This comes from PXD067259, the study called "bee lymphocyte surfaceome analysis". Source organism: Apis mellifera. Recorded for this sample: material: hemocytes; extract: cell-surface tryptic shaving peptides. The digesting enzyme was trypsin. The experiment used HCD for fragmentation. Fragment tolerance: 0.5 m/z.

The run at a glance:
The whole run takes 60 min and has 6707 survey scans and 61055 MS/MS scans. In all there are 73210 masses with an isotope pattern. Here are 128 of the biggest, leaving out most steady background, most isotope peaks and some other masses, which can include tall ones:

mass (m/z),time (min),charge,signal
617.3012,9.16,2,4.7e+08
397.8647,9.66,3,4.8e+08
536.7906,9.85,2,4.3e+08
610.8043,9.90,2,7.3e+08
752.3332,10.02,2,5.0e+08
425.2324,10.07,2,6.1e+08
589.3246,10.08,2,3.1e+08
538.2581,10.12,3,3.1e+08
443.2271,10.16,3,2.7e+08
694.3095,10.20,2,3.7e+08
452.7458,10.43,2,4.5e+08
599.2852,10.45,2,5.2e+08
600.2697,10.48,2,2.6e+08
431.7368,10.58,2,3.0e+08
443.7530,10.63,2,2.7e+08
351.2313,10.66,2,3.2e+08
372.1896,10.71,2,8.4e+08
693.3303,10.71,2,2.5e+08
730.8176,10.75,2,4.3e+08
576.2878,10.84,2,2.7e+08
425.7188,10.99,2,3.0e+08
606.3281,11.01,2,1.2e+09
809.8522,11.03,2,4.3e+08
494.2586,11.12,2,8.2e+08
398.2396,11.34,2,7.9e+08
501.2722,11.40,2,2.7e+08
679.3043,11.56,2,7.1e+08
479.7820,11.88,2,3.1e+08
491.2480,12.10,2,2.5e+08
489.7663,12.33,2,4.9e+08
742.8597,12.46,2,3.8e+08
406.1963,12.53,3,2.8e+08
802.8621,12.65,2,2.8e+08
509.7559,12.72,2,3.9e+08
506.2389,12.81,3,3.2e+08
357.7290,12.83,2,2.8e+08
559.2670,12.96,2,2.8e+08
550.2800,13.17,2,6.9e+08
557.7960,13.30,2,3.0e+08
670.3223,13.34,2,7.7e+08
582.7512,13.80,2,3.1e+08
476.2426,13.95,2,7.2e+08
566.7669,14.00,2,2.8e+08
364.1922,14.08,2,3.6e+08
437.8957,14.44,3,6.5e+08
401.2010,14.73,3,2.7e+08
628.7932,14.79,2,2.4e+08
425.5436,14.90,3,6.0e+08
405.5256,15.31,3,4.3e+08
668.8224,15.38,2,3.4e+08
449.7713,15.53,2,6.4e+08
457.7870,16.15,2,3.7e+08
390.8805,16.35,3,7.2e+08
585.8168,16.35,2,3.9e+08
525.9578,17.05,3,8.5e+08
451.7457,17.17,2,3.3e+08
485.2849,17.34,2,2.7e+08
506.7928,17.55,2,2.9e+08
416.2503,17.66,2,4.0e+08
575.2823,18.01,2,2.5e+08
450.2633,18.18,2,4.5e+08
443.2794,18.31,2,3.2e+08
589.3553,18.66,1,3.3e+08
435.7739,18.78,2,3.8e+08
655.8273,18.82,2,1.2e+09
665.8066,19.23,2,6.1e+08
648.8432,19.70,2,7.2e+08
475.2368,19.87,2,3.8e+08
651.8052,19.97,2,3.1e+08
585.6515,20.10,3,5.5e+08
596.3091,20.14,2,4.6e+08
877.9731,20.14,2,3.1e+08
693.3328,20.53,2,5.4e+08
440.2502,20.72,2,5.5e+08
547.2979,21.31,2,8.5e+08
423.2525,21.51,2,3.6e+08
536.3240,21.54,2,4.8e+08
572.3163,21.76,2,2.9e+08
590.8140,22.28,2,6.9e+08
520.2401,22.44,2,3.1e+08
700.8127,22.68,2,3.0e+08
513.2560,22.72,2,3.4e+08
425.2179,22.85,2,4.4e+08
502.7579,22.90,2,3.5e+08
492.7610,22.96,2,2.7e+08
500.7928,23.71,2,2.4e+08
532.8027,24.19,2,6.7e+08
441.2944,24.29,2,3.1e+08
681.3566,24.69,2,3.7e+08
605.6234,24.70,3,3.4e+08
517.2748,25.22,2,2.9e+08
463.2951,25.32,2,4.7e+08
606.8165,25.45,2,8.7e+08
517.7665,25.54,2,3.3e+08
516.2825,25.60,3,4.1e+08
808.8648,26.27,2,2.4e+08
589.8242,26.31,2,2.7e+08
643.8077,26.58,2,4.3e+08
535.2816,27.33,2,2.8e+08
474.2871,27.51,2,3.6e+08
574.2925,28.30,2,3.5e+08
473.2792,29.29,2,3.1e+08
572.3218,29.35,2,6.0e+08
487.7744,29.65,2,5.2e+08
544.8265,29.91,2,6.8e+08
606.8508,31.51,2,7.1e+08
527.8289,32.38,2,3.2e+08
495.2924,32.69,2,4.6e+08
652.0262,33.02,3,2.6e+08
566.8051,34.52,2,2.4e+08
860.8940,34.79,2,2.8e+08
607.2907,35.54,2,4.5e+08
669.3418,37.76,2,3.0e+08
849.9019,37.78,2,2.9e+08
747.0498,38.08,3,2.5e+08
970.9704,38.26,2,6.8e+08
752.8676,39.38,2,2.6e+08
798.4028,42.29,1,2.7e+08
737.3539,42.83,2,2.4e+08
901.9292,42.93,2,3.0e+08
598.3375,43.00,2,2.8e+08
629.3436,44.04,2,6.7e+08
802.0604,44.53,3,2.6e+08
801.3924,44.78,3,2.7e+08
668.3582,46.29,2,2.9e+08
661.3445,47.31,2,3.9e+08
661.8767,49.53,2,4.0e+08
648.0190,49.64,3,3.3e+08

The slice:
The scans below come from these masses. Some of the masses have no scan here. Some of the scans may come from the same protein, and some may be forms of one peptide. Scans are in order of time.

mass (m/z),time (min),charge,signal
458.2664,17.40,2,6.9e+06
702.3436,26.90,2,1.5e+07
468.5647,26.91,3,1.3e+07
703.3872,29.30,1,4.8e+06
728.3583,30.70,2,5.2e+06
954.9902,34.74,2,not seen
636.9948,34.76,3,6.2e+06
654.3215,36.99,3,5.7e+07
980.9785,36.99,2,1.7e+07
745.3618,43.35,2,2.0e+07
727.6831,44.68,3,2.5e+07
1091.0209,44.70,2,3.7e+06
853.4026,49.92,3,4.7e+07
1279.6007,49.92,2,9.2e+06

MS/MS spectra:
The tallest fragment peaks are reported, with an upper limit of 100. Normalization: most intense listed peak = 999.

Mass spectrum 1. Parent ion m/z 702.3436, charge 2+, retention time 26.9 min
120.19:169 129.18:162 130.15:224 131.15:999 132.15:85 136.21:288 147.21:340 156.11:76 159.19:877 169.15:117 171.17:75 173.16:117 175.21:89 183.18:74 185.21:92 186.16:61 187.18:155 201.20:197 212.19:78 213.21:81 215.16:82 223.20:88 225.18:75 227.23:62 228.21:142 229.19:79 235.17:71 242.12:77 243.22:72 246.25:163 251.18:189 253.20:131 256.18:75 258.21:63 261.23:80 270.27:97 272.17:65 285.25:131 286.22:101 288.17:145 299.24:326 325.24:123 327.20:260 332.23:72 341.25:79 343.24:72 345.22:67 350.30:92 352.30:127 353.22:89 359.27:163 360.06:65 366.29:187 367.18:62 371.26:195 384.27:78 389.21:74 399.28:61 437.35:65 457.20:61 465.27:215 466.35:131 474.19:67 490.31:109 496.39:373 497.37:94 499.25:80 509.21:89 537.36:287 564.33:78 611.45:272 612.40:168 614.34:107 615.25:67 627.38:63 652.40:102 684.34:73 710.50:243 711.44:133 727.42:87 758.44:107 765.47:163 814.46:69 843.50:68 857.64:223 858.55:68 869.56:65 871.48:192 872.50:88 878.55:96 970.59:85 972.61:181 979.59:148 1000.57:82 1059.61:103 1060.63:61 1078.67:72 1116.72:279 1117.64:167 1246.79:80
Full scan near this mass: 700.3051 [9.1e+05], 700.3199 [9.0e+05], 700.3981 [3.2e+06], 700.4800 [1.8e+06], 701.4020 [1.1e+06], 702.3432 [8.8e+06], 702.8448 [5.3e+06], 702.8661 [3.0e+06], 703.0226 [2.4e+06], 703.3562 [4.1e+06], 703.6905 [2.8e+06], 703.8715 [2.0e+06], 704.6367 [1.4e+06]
Proposed peptides:
1. SAEGSDFVDHLVK (confident)
From: Apolipophorins (LOC408961, A0A7M7SQ18)
Fragment annotation:
* 120.19 = imm(F)
* 129.18 = y1-H2O
* 130.15 = y1-NH3
* 131.15 = a2
* 147.21 = y1
* 159.19 = b2
* 228.21 = y2-H2O
* 246.25 = y2
* 270.27 = b3-H2O
* 288.17 = b3
* 327.20 = b4-H2O
* 341.25 = y3-H2O
* 345.22 = b4
* 359.27 = y3
* 496.39 = y4
* 497.37 = y4 iso1
* 611.45 = y5
* 710.50 = y6
* 711.44 = y6 iso1
* 765.47 = a8
* 857.64 = y7
* 858.55 = y7 iso1
* 972.61 = y8
* 1059.61 = y9
* 1060.63 = y9 iso1
* 1116.72 = y10
* 1117.64 = y10 iso1

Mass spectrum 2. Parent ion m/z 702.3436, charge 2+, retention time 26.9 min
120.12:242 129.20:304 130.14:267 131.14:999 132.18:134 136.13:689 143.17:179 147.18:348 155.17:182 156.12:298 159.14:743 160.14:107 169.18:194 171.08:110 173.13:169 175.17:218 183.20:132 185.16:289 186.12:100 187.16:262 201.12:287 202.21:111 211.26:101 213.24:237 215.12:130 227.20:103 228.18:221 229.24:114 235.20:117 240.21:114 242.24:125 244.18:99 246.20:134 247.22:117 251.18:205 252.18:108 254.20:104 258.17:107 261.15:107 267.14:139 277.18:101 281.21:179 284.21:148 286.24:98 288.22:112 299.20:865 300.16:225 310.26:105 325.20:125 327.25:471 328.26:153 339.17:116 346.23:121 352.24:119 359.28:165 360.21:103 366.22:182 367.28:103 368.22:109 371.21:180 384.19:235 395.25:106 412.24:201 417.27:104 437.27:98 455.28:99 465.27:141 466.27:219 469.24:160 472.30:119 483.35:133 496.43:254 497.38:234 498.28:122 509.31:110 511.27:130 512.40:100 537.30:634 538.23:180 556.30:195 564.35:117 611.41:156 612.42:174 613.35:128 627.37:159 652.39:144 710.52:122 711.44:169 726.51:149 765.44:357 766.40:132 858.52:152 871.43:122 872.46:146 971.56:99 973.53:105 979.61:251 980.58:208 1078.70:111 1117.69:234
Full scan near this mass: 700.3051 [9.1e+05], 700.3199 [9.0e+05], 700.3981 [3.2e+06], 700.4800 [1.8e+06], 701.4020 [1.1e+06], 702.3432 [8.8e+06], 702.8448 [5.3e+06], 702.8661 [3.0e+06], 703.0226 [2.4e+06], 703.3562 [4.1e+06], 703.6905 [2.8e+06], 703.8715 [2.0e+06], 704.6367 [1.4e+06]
Same precursor as scan 1 and at about the same time. Recurring here: scan 1's b2, b3, y1, y2, y3, y4, y5 and y6.
Proposed peptides:
1. SAEGSDFVDHLVK (confident)
From: Apolipophorins (LOC408961, A0A7M7SQ18)
Fragment annotation:
* 120.12 = imm(F)
* 129.20 = y1-H2O
* 131.14 = a2
* 147.18 = y1
* 159.14 = b2
* 228.18 = y2-H2O
* 246.20 = y2
* 288.22 = b3
* 327.25 = b4-H2O
* 359.28 = y3
* 496.43 = y4
* 611.41 = y5
* 710.52 = y6

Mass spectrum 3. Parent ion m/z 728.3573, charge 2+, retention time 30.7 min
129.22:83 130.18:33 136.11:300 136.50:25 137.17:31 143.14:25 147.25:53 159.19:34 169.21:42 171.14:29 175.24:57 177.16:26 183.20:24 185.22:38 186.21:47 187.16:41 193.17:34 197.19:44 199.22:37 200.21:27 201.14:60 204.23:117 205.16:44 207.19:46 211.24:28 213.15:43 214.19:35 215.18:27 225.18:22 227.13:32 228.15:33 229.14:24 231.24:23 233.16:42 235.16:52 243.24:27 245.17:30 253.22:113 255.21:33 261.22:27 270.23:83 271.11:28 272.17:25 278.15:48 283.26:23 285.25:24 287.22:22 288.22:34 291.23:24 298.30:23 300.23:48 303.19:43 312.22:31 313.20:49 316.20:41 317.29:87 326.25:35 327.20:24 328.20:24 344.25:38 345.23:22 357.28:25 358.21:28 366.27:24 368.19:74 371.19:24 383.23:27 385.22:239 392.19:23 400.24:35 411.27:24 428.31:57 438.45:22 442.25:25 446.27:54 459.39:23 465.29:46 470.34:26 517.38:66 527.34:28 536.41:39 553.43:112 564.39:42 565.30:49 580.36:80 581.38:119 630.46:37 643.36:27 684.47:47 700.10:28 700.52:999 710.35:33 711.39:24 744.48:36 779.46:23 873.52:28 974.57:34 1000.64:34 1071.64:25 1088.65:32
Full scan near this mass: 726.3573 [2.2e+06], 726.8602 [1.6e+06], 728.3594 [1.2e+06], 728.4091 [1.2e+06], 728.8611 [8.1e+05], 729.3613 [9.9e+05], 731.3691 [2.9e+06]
Proposed peptides:
1. FGYNTENIAELGK (confident)
From: Apolipophorins (LOC408961, A0A7M7SQ18)
Fragment annotation:
* 129.22 = y1-H2O
* 136.11 = imm(Y)
* 147.25 = y1
* 177.16 = a2
* 186.21 = y2-H2O
* 204.23 = y2
* 300.23 = y3-NH3
* 317.29 = y3
* 368.19 = b3
* 446.27 = y4
* 465.29 = b4-NH3
* 517.38 = y5
* 565.30 = b5-H2O
* 630.46 = y6
* 744.48 = y7
* 873.52 = y8
* 974.57 = y9
* 1071.64 = y10-NH3
* 1088.65 = y10

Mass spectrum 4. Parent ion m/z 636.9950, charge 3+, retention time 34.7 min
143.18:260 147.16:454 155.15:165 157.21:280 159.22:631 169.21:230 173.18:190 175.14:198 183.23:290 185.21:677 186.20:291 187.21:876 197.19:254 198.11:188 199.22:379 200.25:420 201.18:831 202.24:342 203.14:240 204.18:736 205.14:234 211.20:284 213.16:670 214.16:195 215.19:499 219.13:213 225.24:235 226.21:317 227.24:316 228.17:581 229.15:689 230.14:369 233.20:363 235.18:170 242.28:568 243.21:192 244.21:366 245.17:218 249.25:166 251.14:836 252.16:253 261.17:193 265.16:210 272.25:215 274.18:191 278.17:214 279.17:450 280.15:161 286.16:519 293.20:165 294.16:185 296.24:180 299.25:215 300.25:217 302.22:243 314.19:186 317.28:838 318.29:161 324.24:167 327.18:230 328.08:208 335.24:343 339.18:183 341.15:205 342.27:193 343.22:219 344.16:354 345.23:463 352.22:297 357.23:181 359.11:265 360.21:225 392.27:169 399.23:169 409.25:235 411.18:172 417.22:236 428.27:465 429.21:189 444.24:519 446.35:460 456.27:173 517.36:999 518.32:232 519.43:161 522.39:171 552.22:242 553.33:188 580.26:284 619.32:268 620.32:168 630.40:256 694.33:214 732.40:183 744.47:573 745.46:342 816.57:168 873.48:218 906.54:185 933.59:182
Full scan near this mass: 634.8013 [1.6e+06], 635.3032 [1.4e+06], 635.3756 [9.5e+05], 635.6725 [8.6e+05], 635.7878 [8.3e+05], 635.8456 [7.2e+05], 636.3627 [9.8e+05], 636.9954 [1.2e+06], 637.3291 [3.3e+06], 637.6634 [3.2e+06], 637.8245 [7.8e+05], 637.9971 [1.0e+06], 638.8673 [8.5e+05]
Relative to scan 3, the neutral mass is about 453.26 Da heavier. The peaks in common include that scan's y1, y2, y3, y4, y5, y6, y7 and y8.
Proposed peptides:
1. LKPDFGYNTENIAELGK (confident)
From: Apolipophorins (LOC408961, A0A7M7SQ18)
Fragment annotation:
* 147.16 = y1
* 204.18 = y2
* 225.24 = b2-NH3
* 242.28 = b2
* 299.25 = y3-H2O
* 300.25 = y3-NH3
* 317.28 = y3
* 446.35 = y4
* 517.36 = y5
* 518.32 = y5 iso1
* 630.40 = y6
* 732.40 = b13++
* 744.47 = y7
* 745.46 = y7 iso1
* 873.48 = y8

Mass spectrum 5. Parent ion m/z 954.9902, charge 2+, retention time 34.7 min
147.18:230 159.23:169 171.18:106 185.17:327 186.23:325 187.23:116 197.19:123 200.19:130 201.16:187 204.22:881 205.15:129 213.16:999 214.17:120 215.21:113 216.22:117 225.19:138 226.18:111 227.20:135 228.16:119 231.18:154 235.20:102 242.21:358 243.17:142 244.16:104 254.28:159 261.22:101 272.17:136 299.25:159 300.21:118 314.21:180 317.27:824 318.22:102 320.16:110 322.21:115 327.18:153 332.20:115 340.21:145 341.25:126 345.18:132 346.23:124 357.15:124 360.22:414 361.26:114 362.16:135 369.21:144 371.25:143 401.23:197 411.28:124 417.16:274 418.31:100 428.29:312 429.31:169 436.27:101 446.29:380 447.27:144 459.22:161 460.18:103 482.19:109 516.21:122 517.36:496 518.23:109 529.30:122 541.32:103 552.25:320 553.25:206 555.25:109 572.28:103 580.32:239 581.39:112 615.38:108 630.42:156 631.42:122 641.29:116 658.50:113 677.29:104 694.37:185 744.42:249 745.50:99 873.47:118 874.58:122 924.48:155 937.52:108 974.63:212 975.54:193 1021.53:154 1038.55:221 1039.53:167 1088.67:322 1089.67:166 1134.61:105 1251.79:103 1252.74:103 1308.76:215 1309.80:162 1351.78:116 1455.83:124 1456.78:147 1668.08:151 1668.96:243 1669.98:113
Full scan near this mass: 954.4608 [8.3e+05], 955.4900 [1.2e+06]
Same neutral mass as scan 4, in a different charge state and at about the same time. Recurring here: that scan's y1, y2, y3, y4, y5, y6, y7 and y8.
Proposed peptides:
1. LKPDFGYNTENIAELGK (confident)
From: Apolipophorins (LOC408961, A0A7M7SQ18)
Fragment annotation:
* 147.18 = y1
* 204.22 = y2
* 225.19 = b2-NH3
* 242.21 = b2
* 299.25 = y3-H2O
* 317.27 = y3
* 322.21 = b3-NH3
* 428.29 = y4-H2O or y8-H2O++
* 436.27 = b4-H2O
* 446.29 = y4
* 447.27 = y4 iso1
* 517.36 = y5
* 518.23 = y5 iso1
* 630.42 = y6
* 641.29 = b6-NH3
* 658.50 = b6
* 744.42 = y7
* 745.50 = y7 iso1
* 873.47 = y8
* 974.63 = y9
* 1088.67 = y10
* 1089.67 = y10 iso1
* 1251.79 = y11
* 1308.76 = y12
* 1309.80 = y12 iso1
* 1455.83 = y13

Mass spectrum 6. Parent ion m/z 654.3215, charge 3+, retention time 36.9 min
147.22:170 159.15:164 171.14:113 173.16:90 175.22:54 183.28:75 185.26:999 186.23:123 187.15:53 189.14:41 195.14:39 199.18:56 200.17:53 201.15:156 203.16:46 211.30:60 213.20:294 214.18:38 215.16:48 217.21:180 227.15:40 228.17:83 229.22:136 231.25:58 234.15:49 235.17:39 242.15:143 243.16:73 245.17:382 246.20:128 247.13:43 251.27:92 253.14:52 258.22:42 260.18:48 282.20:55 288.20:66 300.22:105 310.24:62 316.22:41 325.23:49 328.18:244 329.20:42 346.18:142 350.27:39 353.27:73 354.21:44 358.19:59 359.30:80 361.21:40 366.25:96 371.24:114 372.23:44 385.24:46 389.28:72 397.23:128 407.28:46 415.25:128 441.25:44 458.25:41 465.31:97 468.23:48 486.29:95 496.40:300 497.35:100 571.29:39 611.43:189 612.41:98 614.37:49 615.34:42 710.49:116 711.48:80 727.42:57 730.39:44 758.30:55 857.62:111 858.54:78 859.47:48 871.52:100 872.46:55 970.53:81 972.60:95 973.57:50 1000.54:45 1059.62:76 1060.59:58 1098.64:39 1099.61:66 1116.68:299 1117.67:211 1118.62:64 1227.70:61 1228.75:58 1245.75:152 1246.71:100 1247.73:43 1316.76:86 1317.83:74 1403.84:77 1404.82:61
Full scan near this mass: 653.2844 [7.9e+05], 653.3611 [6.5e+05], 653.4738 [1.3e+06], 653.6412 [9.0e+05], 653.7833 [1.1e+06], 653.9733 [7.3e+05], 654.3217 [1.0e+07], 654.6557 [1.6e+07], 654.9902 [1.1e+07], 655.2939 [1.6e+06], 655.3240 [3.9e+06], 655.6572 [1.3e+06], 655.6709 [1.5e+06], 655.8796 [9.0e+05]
Compared with scan 1, this peptide measures about 557.27 Da heavier. The peaks in common include that scan's y3, y4, y5, y6, y7, y8, y9 and y10.
Proposed peptides:
1. VLDETSAEGSDFVDHLVK (confident)
From: Apolipophorins (LOC408961, A0A7M7SQ18)
Fragment annotation:
* 147.22 = y1
* 185.26 = a2
* 213.20 = b2
* 228.17 = y2-H2O
* 229.22 = y2-NH3 or b4++
* 300.22 = a3
* 310.24 = b3-H2O
* 328.18 = b3
* 359.30 = y3
* 486.29 = b10-H2O++
* 496.40 = y4
* 497.35 = y4 iso1
* 611.43 = y5
* 612.41 = y5 iso1
* 710.49 = y6
* 857.62 = y7
* 972.60 = y8
* 973.57 = y8 iso1
* 1059.62 = y9
* 1060.59 = y9 iso1
* 1098.64 = y10-H2O
* 1099.61 = y10-NH3
* 1116.68 = y10
* 1117.67 = y10 iso1
* 1227.70 = y11-H2O
* 1228.75 = y11-H2O iso1
* 1245.75 = y11
* 1246.71 = y11 iso1
* 1316.76 = y12
* 1317.83 = y12 iso1
* 1403.84 = y13
* 1404.82 = y13 iso1

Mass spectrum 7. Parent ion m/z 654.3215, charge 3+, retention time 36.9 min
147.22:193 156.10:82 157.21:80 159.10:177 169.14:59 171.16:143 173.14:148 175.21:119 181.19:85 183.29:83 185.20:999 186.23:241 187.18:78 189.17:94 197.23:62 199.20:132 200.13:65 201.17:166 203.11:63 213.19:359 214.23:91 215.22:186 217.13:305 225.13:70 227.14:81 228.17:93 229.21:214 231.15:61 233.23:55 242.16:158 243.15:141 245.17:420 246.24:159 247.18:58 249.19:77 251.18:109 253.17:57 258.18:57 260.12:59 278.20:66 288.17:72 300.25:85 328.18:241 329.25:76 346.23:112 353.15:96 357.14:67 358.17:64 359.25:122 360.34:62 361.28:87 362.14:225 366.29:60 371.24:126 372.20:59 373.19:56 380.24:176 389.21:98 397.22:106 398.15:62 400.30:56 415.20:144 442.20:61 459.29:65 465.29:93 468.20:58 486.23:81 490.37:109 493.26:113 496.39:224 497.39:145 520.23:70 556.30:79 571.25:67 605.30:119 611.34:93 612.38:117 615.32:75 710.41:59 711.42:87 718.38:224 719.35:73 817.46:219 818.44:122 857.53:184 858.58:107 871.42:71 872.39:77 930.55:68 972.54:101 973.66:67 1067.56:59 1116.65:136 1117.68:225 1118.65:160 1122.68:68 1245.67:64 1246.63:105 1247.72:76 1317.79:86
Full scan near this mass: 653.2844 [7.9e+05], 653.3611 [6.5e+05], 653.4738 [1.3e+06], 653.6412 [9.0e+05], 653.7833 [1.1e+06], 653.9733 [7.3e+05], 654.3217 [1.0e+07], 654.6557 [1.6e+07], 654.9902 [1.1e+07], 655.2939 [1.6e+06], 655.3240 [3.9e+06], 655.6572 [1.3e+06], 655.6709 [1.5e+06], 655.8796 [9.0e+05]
The same precursor as scan 6 and at about the same time. Shared peaks include that scan's y3, y4, y5, y6, y7, y8, y10 and y11.
Proposed peptides:
1. VLDETSAEGSDFVDHLVK (confident)
From: Apolipophorins (LOC408961, A0A7M7SQ18)
Fragment annotation:
* 147.22 = y1
* 185.20 = a2
* 213.19 = b2
* 228.17 = y2-H2O
* 229.21 = y2-NH3 or b4++
* 246.24 = y2
* 300.25 = a3
* 328.18 = b3
* 359.25 = y3
* 486.23 = b10-H2O++
* 496.39 = y4
* 611.34 = y5
* 710.41 = y6
* 817.46 = y15++ or a8
* 857.53 = y7
* 972.54 = y8
* 973.66 = y8 iso1
* 1116.65 = y10
* 1245.67 = y11

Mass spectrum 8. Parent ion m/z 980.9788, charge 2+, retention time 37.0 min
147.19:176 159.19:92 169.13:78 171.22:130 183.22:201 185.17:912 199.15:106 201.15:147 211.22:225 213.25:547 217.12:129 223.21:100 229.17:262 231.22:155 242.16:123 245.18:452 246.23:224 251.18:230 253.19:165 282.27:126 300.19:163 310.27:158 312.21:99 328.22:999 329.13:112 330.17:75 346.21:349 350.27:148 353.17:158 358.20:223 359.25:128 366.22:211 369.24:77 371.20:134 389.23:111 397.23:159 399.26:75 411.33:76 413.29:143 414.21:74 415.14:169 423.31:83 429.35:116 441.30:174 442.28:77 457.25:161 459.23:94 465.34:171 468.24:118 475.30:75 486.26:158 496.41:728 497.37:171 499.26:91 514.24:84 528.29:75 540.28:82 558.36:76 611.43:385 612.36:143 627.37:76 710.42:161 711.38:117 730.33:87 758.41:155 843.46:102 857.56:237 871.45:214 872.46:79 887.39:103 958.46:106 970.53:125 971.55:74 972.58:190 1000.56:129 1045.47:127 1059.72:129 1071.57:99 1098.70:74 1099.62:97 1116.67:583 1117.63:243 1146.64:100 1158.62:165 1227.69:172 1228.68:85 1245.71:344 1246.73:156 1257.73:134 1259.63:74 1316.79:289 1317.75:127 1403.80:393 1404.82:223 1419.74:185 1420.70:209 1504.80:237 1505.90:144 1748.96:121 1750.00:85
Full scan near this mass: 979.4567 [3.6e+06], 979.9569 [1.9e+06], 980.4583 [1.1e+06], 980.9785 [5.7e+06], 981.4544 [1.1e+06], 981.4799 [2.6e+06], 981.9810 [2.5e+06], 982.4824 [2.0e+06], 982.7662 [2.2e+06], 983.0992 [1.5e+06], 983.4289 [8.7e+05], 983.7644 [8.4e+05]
Same neutral mass as scan 6, at another charge and at about the same time. Recurring here: that scan's y6, y7, y8, y9, y10, y11, y12 and y13.
Proposed peptides:
1. VLDETSAEGSDFVDHLVK (confident)
From: Apolipophorins (LOC408961, A0A7M7SQ18)
Fragment annotation:
* 147.19 = y1
* 185.17 = a2
* 213.25 = b2
* 246.23 = y2
* 300.19 = a3
* 310.27 = b3-H2O
* 328.22 = b3
* 429.35 = a4
* 457.25 = b4
* 496.41 = y4
* 497.37 = y4 iso1
* 540.28 = b5-H2O
* 558.36 = b5
* 611.43 = y5
* 612.36 = y5 iso1
* 627.37 = b6-H2O
* 710.42 = y6
* 857.56 = y7
* 972.58 = y8
* 1059.72 = y9
* 1098.70 = y10-H2O
* 1099.62 = y10-NH3
* 1116.67 = y10
* 1117.63 = y10 iso1
* 1227.69 = y11-H2O
* 1245.71 = y11
* 1246.73 = y11 iso1
* 1316.79 = y12
* 1317.75 = y12 iso1
* 1403.80 = y13
* 1404.82 = y13 iso1
* 1504.80 = y14
* 1505.90 = y14 iso1
* 1748.96 = y16
* 1750.00 = y16 iso1

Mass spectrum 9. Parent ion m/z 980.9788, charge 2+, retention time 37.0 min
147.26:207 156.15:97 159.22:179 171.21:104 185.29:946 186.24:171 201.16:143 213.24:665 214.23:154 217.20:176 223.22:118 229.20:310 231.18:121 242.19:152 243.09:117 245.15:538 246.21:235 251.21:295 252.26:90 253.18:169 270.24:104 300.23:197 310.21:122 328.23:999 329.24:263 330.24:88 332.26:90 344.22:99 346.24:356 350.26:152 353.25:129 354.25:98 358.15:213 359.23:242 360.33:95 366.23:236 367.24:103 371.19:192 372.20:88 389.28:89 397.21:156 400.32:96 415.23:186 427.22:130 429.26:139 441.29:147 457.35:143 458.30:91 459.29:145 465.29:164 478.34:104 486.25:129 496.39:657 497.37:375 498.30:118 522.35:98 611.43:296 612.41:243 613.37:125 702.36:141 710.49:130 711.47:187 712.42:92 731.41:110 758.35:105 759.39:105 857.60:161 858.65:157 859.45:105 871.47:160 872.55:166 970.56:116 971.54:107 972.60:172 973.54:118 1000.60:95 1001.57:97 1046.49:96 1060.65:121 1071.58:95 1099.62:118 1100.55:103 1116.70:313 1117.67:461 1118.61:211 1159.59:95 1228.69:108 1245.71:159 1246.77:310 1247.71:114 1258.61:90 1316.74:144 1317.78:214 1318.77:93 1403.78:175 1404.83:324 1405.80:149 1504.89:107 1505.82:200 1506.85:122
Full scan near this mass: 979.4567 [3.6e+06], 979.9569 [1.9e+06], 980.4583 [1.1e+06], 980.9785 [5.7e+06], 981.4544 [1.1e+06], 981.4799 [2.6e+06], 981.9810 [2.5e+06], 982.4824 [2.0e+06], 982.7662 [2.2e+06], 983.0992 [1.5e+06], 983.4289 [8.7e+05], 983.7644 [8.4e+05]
The same precursor as scan 8 and at about the same time. Recurring here: scan 8's y6, y7, y8, y10, y11, y12, y13 and y14.
Proposed peptides:
1. VLDETSAEGSDFVDHLVK (confident)
From: Apolipophorins (LOC408961, A0A7M7SQ18)
Fragment annotation:
* 147.26 = y1
* 185.29 = a2
* 213.24 = b2
* 229.20 = y2-NH3
* 246.21 = y2
* 300.23 = a3
* 310.21 = b3-H2O
* 328.23 = b3
* 359.23 = y3
* 429.26 = a4
* 457.35 = b4
* 478.34 = y4-H2O
* 496.39 = y4
* 611.43 = y5
* 702.36 = y13++
* 710.49 = y6
* 857.60 = y7
* 972.60 = y8
* 973.54 = y8 iso1
* 1099.62 = y10-NH3
* 1100.55 = y10-NH3 iso1
* 1116.70 = y10
* 1228.69 = y11-NH3
* 1245.71 = y11
* 1316.74 = y12
* 1403.78 = y13
* 1504.89 = y14

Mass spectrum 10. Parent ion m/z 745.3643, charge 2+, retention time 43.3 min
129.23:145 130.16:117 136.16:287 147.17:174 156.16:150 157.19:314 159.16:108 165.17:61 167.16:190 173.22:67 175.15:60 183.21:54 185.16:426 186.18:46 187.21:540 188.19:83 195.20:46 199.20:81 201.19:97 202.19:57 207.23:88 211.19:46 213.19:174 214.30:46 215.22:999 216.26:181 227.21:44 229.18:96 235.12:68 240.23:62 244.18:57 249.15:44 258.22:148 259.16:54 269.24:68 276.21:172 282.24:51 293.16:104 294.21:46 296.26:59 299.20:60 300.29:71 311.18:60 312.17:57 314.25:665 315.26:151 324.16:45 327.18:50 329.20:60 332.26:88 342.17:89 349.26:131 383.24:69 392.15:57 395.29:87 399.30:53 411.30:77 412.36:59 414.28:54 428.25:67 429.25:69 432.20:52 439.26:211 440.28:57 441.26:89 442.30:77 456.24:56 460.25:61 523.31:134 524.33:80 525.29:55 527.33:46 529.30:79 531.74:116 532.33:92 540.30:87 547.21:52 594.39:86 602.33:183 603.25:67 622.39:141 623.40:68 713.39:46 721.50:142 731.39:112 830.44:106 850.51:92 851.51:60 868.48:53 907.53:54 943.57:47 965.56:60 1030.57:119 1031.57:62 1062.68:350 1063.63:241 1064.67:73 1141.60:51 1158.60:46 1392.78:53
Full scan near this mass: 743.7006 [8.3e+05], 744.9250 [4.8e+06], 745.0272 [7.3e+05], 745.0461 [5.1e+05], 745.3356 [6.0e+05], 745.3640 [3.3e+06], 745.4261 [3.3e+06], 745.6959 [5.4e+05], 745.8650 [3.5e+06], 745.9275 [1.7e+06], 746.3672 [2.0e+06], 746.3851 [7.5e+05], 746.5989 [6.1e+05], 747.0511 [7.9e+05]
Proposed peptides:
1. PSFQSLVEYYEK (confident)
From: Apolipophorins (LOC408961, A0A7M7SQ18)
Fragment annotation:
* 129.23 = y1-H2O
* 136.16 = imm(Y)
* 147.17 = y1
* 157.19 = a2
* 167.16 = b2-H2O
* 185.16 = b2
* 258.22 = y2-H2O
* 276.21 = y2
* 314.25 = b3-H2O
* 332.26 = b3
* 432.20 = a4
* 439.26 = y3
* 440.28 = y3 iso1
* 460.25 = b4
* 529.30 = b5-H2O
* 547.21 = b5
* 602.33 = y4
* 603.25 = y4 iso1
* 713.39 = y5-H2O
* 731.39 = y5
* 830.44 = y6
* 943.57 = y7
* 1030.57 = y8
* 1031.57 = y8 iso1
* 1141.60 = y9-NH3
* 1158.60 = y9
* 1392.78 = y11

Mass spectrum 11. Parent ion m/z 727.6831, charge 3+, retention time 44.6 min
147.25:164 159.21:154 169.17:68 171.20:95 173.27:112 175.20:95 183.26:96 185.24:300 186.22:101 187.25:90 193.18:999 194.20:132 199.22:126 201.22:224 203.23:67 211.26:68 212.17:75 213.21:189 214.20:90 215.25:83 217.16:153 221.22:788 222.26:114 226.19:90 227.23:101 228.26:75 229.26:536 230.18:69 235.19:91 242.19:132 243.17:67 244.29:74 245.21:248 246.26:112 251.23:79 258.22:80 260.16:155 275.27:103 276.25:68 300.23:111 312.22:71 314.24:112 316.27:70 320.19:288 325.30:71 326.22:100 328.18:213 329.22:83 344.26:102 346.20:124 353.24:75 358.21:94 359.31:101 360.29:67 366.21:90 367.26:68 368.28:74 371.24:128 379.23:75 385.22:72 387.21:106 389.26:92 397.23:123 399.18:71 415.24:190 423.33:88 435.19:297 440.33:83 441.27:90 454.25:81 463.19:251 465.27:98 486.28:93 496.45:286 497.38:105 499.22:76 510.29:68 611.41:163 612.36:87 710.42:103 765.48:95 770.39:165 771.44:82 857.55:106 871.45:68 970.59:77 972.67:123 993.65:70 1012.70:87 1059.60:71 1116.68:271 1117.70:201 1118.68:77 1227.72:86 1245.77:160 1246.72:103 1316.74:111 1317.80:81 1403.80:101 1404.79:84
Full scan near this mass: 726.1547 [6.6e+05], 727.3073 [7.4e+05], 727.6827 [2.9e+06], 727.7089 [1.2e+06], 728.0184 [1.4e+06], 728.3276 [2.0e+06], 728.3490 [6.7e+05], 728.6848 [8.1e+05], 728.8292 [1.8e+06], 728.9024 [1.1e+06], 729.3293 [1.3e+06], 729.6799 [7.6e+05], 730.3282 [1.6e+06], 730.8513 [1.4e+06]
Compared with scan 8, this peptide measures about 220.08 Da heavier. Recurring here: scan 8's y6, y7, y8, y9, y10, y11, y12 and y13.
Proposed peptides:
1. GYVLDETSAEGSDFVDHLVK (confident)
From: Apolipophorins (LOC408961, A0A7M7SQ18)
Fragment annotation:
* 147.25 = y1
* 193.18 = a2
* 203.23 = b2-H2O
* 221.22 = b2
* 229.26 = y2-NH3
* 246.26 = y2
* 320.19 = b3
* 359.31 = y3
* 496.45 = y4
* 497.38 = y4 iso1
* 611.41 = y5
* 612.36 = y5 iso1
* 710.42 = y6
* 857.55 = y7
* 972.67 = y8
* 1059.60 = y9
* 1116.68 = y10
* 1117.70 = y10 iso1
* 1227.72 = y11-H2O
* 1245.77 = y11
* 1246.72 = y11 iso1
* 1316.74 = y12
* 1317.80 = y12 iso1
* 1403.80 = y13
* 1404.79 = y13 iso1

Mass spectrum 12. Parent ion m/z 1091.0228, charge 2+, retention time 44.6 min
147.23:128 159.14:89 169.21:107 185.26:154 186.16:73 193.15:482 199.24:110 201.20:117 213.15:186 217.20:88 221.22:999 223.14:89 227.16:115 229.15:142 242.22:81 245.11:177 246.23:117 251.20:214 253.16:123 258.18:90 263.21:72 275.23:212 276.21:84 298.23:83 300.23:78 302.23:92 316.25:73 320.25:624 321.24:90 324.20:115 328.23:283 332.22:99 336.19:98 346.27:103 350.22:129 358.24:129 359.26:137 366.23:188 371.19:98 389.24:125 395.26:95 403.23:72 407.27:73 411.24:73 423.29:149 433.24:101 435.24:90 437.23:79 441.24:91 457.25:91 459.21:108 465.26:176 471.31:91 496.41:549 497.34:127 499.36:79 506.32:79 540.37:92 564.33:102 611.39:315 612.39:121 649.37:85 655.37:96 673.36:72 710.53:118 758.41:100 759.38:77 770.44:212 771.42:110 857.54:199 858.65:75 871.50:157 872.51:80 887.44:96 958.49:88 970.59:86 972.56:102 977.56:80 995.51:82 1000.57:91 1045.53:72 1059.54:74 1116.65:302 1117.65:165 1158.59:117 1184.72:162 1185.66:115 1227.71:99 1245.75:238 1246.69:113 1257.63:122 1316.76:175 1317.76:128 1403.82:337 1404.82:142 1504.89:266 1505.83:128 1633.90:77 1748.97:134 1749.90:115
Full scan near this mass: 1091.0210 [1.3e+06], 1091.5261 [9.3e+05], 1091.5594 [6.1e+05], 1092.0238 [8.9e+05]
Same neutral mass as scan 11, at another charge and at about the same time. Recurring here: that scan's y6, y7, y8, y9, y10, y11, y12 and y13.
Proposed peptides:
1. GYVLDETSAEGSDFVDHLVK (confident)
From: Apolipophorins (LOC408961, A0A7M7SQ18)
Fragment annotation:
* 147.23 = y1
* 193.15 = a2
* 221.22 = b2
* 246.23 = y2
* 302.23 = b3-H2O
* 320.25 = b3
* 359.26 = y3
* 433.24 = b4
* 496.41 = y4
* 497.34 = y4 iso1
* 611.39 = y5
* 612.39 = y5 iso1
* 649.37 = a6
* 710.53 = y6
* 857.54 = y7
* 858.65 = y7 iso1
* 972.56 = y8
* 1059.54 = y9
* 1116.65 = y10
* 1117.65 = y10 iso1
* 1227.71 = y11-H2O
* 1245.75 = y11
* 1246.69 = y11 iso1
* 1316.76 = y12
* 1317.76 = y12 iso1
* 1403.82 = y13
* 1404.82 = y13 iso1
* 1504.89 = y14
* 1505.83 = y14 iso1
* 1633.90 = y15
* 1748.97 = y16
* 1749.90 = y16 iso1

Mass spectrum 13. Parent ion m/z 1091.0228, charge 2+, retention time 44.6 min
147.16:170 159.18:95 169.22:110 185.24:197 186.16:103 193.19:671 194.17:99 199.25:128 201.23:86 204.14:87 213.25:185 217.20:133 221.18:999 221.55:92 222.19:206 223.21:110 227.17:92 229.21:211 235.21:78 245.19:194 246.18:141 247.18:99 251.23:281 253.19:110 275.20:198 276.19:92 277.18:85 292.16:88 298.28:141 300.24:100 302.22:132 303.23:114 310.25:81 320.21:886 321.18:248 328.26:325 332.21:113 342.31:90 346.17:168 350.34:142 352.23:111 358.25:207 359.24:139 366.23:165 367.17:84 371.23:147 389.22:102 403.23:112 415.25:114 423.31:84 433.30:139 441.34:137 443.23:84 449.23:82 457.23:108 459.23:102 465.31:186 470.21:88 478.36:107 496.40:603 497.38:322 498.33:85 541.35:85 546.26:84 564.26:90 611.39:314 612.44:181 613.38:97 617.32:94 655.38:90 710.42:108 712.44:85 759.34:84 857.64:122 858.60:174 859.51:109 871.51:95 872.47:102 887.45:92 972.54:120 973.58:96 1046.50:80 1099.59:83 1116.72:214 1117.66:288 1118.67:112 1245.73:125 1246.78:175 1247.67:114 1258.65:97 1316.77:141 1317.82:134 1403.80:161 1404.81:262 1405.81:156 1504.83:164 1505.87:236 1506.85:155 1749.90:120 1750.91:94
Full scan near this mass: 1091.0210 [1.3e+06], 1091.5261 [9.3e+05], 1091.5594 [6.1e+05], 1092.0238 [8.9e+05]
Same precursor as scan 12 and at about the same time. The peaks in common include scan 12's y6, y7, y8, y10, y11, y12, y13 and y14.
Proposed peptides:
1. GYVLDETSAEGSDFVDHLVK (confident)
From: Apolipophorins (LOC408961, A0A7M7SQ18)
Fragment annotation:
* 147.16 = y1
* 193.19 = a2
* 221.18 = b2
* 229.21 = y2-NH3
* 292.16 = a3
* 302.22 = b3-H2O
* 320.21 = b3
* 342.31 = y3-NH3
* 415.25 = b4-H2O
* 433.30 = b4
* 478.36 = y4-H2O
* 496.40 = y4
* 611.39 = y5
* 710.42 = y6
* 857.64 = y7
* 972.54 = y8
* 1099.59 = y10-NH3
* 1116.72 = y10
* 1245.73 = y11
* 1316.77 = y12
* 1317.82 = y12 iso1
* 1403.80 = y13
* 1504.83 = y14

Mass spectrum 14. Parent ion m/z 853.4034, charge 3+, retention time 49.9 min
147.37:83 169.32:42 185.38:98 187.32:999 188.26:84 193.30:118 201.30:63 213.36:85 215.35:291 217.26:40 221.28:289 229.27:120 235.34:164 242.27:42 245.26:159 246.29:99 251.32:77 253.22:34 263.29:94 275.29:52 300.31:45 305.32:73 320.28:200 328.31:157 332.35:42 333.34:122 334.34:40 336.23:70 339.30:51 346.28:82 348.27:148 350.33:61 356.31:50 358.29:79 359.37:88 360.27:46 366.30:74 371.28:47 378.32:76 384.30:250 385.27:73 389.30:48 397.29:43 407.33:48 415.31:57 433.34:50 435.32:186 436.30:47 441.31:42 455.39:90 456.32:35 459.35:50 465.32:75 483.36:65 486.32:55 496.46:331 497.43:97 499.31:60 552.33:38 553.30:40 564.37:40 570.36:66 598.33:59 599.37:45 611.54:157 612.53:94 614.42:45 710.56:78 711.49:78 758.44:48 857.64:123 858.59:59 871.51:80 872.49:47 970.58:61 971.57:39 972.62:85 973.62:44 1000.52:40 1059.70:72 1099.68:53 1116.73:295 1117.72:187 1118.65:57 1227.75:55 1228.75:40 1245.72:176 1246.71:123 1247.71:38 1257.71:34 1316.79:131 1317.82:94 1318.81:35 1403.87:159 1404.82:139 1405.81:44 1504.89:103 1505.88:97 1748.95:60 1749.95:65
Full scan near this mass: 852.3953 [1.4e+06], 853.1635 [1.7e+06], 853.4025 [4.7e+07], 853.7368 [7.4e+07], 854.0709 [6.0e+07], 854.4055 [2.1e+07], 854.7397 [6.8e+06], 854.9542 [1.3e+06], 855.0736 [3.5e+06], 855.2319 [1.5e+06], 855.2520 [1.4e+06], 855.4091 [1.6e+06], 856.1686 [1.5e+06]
Relative to scan 12, the neutral mass is about 377.16 Da heavier. Shared peaks include that scan's y8, y9, y10, y11, y12, y13, y14 and y16. Moved by the same mass: that scan's b2 to 598.33 (b5 here).
Proposed peptides:
1. DVYGYVLDETSAEGSDFVDHLVK (confident)
From: Apolipophorins (LOC408961, A0A7M7SQ18)
Fragment annotation:
* 147.37 = y1
* 187.32 = a2
* 215.35 = b2
* 229.27 = y2-NH3
* 246.29 = y2
* 350.33 = a3
* 359.37 = y3
* 378.32 = b3
* 407.33 = a4
* 435.32 = b4
* 436.30 = b4 iso1
* 496.46 = y4
* 497.43 = y4 iso1
* 570.36 = a5
* 598.33 = b5
* 611.54 = y5
* 710.56 = y6
* 857.64 = y7
* 858.59 = y7 iso1
* 972.62 = y8
* 973.62 = y8 iso1
* 1059.70 = y9
* 1099.68 = y10-NH3
* 1116.73 = y10
* 1117.72 = y10 iso1
* 1227.75 = y11-H2O
* 1245.72 = y11
* 1246.71 = y11 iso1
* 1316.79 = y12
* 1317.82 = y12 iso1
* 1403.87 = y13
* 1404.82 = y13 iso1
* 1504.89 = y14
* 1505.88 = y14 iso1
* 1748.95 = y16
* 1749.95 = y16 iso1

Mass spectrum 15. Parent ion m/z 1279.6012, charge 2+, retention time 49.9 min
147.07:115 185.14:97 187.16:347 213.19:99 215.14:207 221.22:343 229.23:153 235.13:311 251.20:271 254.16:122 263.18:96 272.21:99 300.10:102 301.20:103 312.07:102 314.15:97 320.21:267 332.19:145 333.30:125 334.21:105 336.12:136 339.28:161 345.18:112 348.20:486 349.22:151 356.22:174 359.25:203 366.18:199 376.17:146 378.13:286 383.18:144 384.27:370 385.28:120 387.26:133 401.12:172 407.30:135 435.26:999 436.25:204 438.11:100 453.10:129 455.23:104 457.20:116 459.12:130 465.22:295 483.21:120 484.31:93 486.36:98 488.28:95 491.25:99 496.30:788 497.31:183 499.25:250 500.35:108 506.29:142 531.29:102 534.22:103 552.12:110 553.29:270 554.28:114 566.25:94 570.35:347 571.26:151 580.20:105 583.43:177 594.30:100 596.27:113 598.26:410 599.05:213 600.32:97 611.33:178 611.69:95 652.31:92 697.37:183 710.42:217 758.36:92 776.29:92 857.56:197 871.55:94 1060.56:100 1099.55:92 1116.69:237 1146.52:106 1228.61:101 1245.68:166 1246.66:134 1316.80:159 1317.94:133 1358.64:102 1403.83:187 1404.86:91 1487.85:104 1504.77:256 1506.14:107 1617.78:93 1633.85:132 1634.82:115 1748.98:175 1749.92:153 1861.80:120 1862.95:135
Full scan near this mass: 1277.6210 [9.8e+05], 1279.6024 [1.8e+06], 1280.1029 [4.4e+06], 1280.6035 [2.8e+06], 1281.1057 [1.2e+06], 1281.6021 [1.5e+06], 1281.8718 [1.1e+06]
Same neutral mass as scan 14, at another charge and at about the same time. Recurring here: that scan's y5, y6, y7, y10, y11, y12, y13 and y14.
Proposed peptides:
1. DVYGYVLDETSAEGSDFVDHLVK (confident)
From: Apolipophorins (LOC408961, A0A7M7SQ18)
Fragment annotation:
* 147.07 = y1
* 187.16 = a2
* 215.14 = b2
* 229.23 = y2-NH3
* 359.25 = y3
* 378.13 = b3
* 407.30 = a4
* 435.26 = b4
* 436.25 = b4 iso1
* 496.30 = y4
* 497.31 = y4 iso1
* 570.35 = a5
* 580.20 = b5-H2O
* 598.26 = b5
* 611.33 = y5
* 697.37 = b6
* 710.42 = y6
* 857.56 = y7
* 1099.55 = y10-NH3
* 1116.69 = y10
* 1228.61 = y11-NH3
* 1245.68 = y11
* 1246.66 = y11 iso1
* 1316.80 = y12
* 1317.94 = y12 iso1
* 1403.83 = y13
* 1404.86 = y13 iso1
* 1504.77 = y14
* 1633.85 = y15
* 1634.82 = y15 iso1
* 1861.80 = y17
* 1862.95 = y17 iso1

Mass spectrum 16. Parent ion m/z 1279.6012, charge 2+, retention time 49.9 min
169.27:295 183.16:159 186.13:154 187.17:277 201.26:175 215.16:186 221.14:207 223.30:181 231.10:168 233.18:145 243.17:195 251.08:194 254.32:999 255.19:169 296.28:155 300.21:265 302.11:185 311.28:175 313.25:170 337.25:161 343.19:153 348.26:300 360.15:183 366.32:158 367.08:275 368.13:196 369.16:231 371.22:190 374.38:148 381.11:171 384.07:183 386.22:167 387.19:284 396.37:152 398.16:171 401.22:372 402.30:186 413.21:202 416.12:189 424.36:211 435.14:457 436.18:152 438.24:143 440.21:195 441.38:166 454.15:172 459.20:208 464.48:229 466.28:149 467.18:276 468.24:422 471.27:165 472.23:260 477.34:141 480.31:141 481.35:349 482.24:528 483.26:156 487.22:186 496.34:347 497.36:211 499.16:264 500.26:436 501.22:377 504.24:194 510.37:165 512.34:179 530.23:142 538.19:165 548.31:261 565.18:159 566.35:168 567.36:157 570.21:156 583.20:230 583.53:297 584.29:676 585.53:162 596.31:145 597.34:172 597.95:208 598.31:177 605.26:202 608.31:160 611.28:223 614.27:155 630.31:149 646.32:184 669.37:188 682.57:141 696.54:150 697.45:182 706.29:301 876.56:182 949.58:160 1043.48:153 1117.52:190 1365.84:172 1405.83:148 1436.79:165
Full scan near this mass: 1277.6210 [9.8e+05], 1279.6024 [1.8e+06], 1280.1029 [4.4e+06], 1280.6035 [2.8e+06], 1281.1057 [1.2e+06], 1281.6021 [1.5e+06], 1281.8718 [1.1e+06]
The same precursor as scan 15 and at about the same time. The peaks in common include that scan's b2, b4, b5, b6, y4 and y5.
Proposed peptides:
1. DVYGYVLDETSAEGSDFVDHLVK (probable)
From: Apolipophorins (LOC408961, A0A7M7SQ18)
Fragment annotation:
* 187.17 = a2
* 215.16 = b2
* 360.15 = b3-H2O
* 435.14 = b4
* 436.18 = b4 iso1
* 496.34 = y4
* 570.21 = a5
* 598.31 = b5
* 611.28 = y5
* 669.37 = a6
* 697.45 = b6

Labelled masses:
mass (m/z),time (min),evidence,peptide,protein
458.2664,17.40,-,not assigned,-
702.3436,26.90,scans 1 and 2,SAEGSDFVDHLVK,Apolipophorins (A0A7M7SQ18)
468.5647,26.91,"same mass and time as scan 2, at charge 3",SAEGSDFVDHLVK,Apolipophorins (A0A7M7SQ18)
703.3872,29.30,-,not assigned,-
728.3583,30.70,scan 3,FGYNTENIAELGK,Apolipophorins (A0A7M7SQ18)
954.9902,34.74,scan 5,LKPDFGYNTENIAELGK,Apolipophorins (A0A7M7SQ18)
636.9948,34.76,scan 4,LKPDFGYNTENIAELGK,Apolipophorins (A0A7M7SQ18)
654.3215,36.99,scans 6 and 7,VLDETSAEGSDFVDHLVK,Apolipophorins (A0A7M7SQ18)
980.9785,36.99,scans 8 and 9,VLDETSAEGSDFVDHLVK,Apolipophorins (A0A7M7SQ18)
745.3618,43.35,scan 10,PSFQSLVEYYEK,Apolipophorins (A0A7M7SQ18)
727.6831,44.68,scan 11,GYVLDETSAEGSDFVDHLVK,Apolipophorins (A0A7M7SQ18)
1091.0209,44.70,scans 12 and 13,GYVLDETSAEGSDFVDHLVK,Apolipophorins (A0A7M7SQ18)
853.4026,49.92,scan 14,DVYGYVLDETSAEGSDFVDHLVK,Apolipophorins (A0A7M7SQ18)
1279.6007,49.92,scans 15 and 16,DVYGYVLDETSAEGSDFVDHLVK,Apolipophorins (A0A7M7SQ18)

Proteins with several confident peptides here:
- Scans 1, 2, 3, 4, 5, 6, 7, 8, 9, 10, 11, 12, 13, 14, 15 and 16: 7 peptides of Apolipophorins (LOC408961, A0A7M7SQ18). These scans cover residues 2428-2444, 2459-2481 and 2484-2495 of its 3382 residues.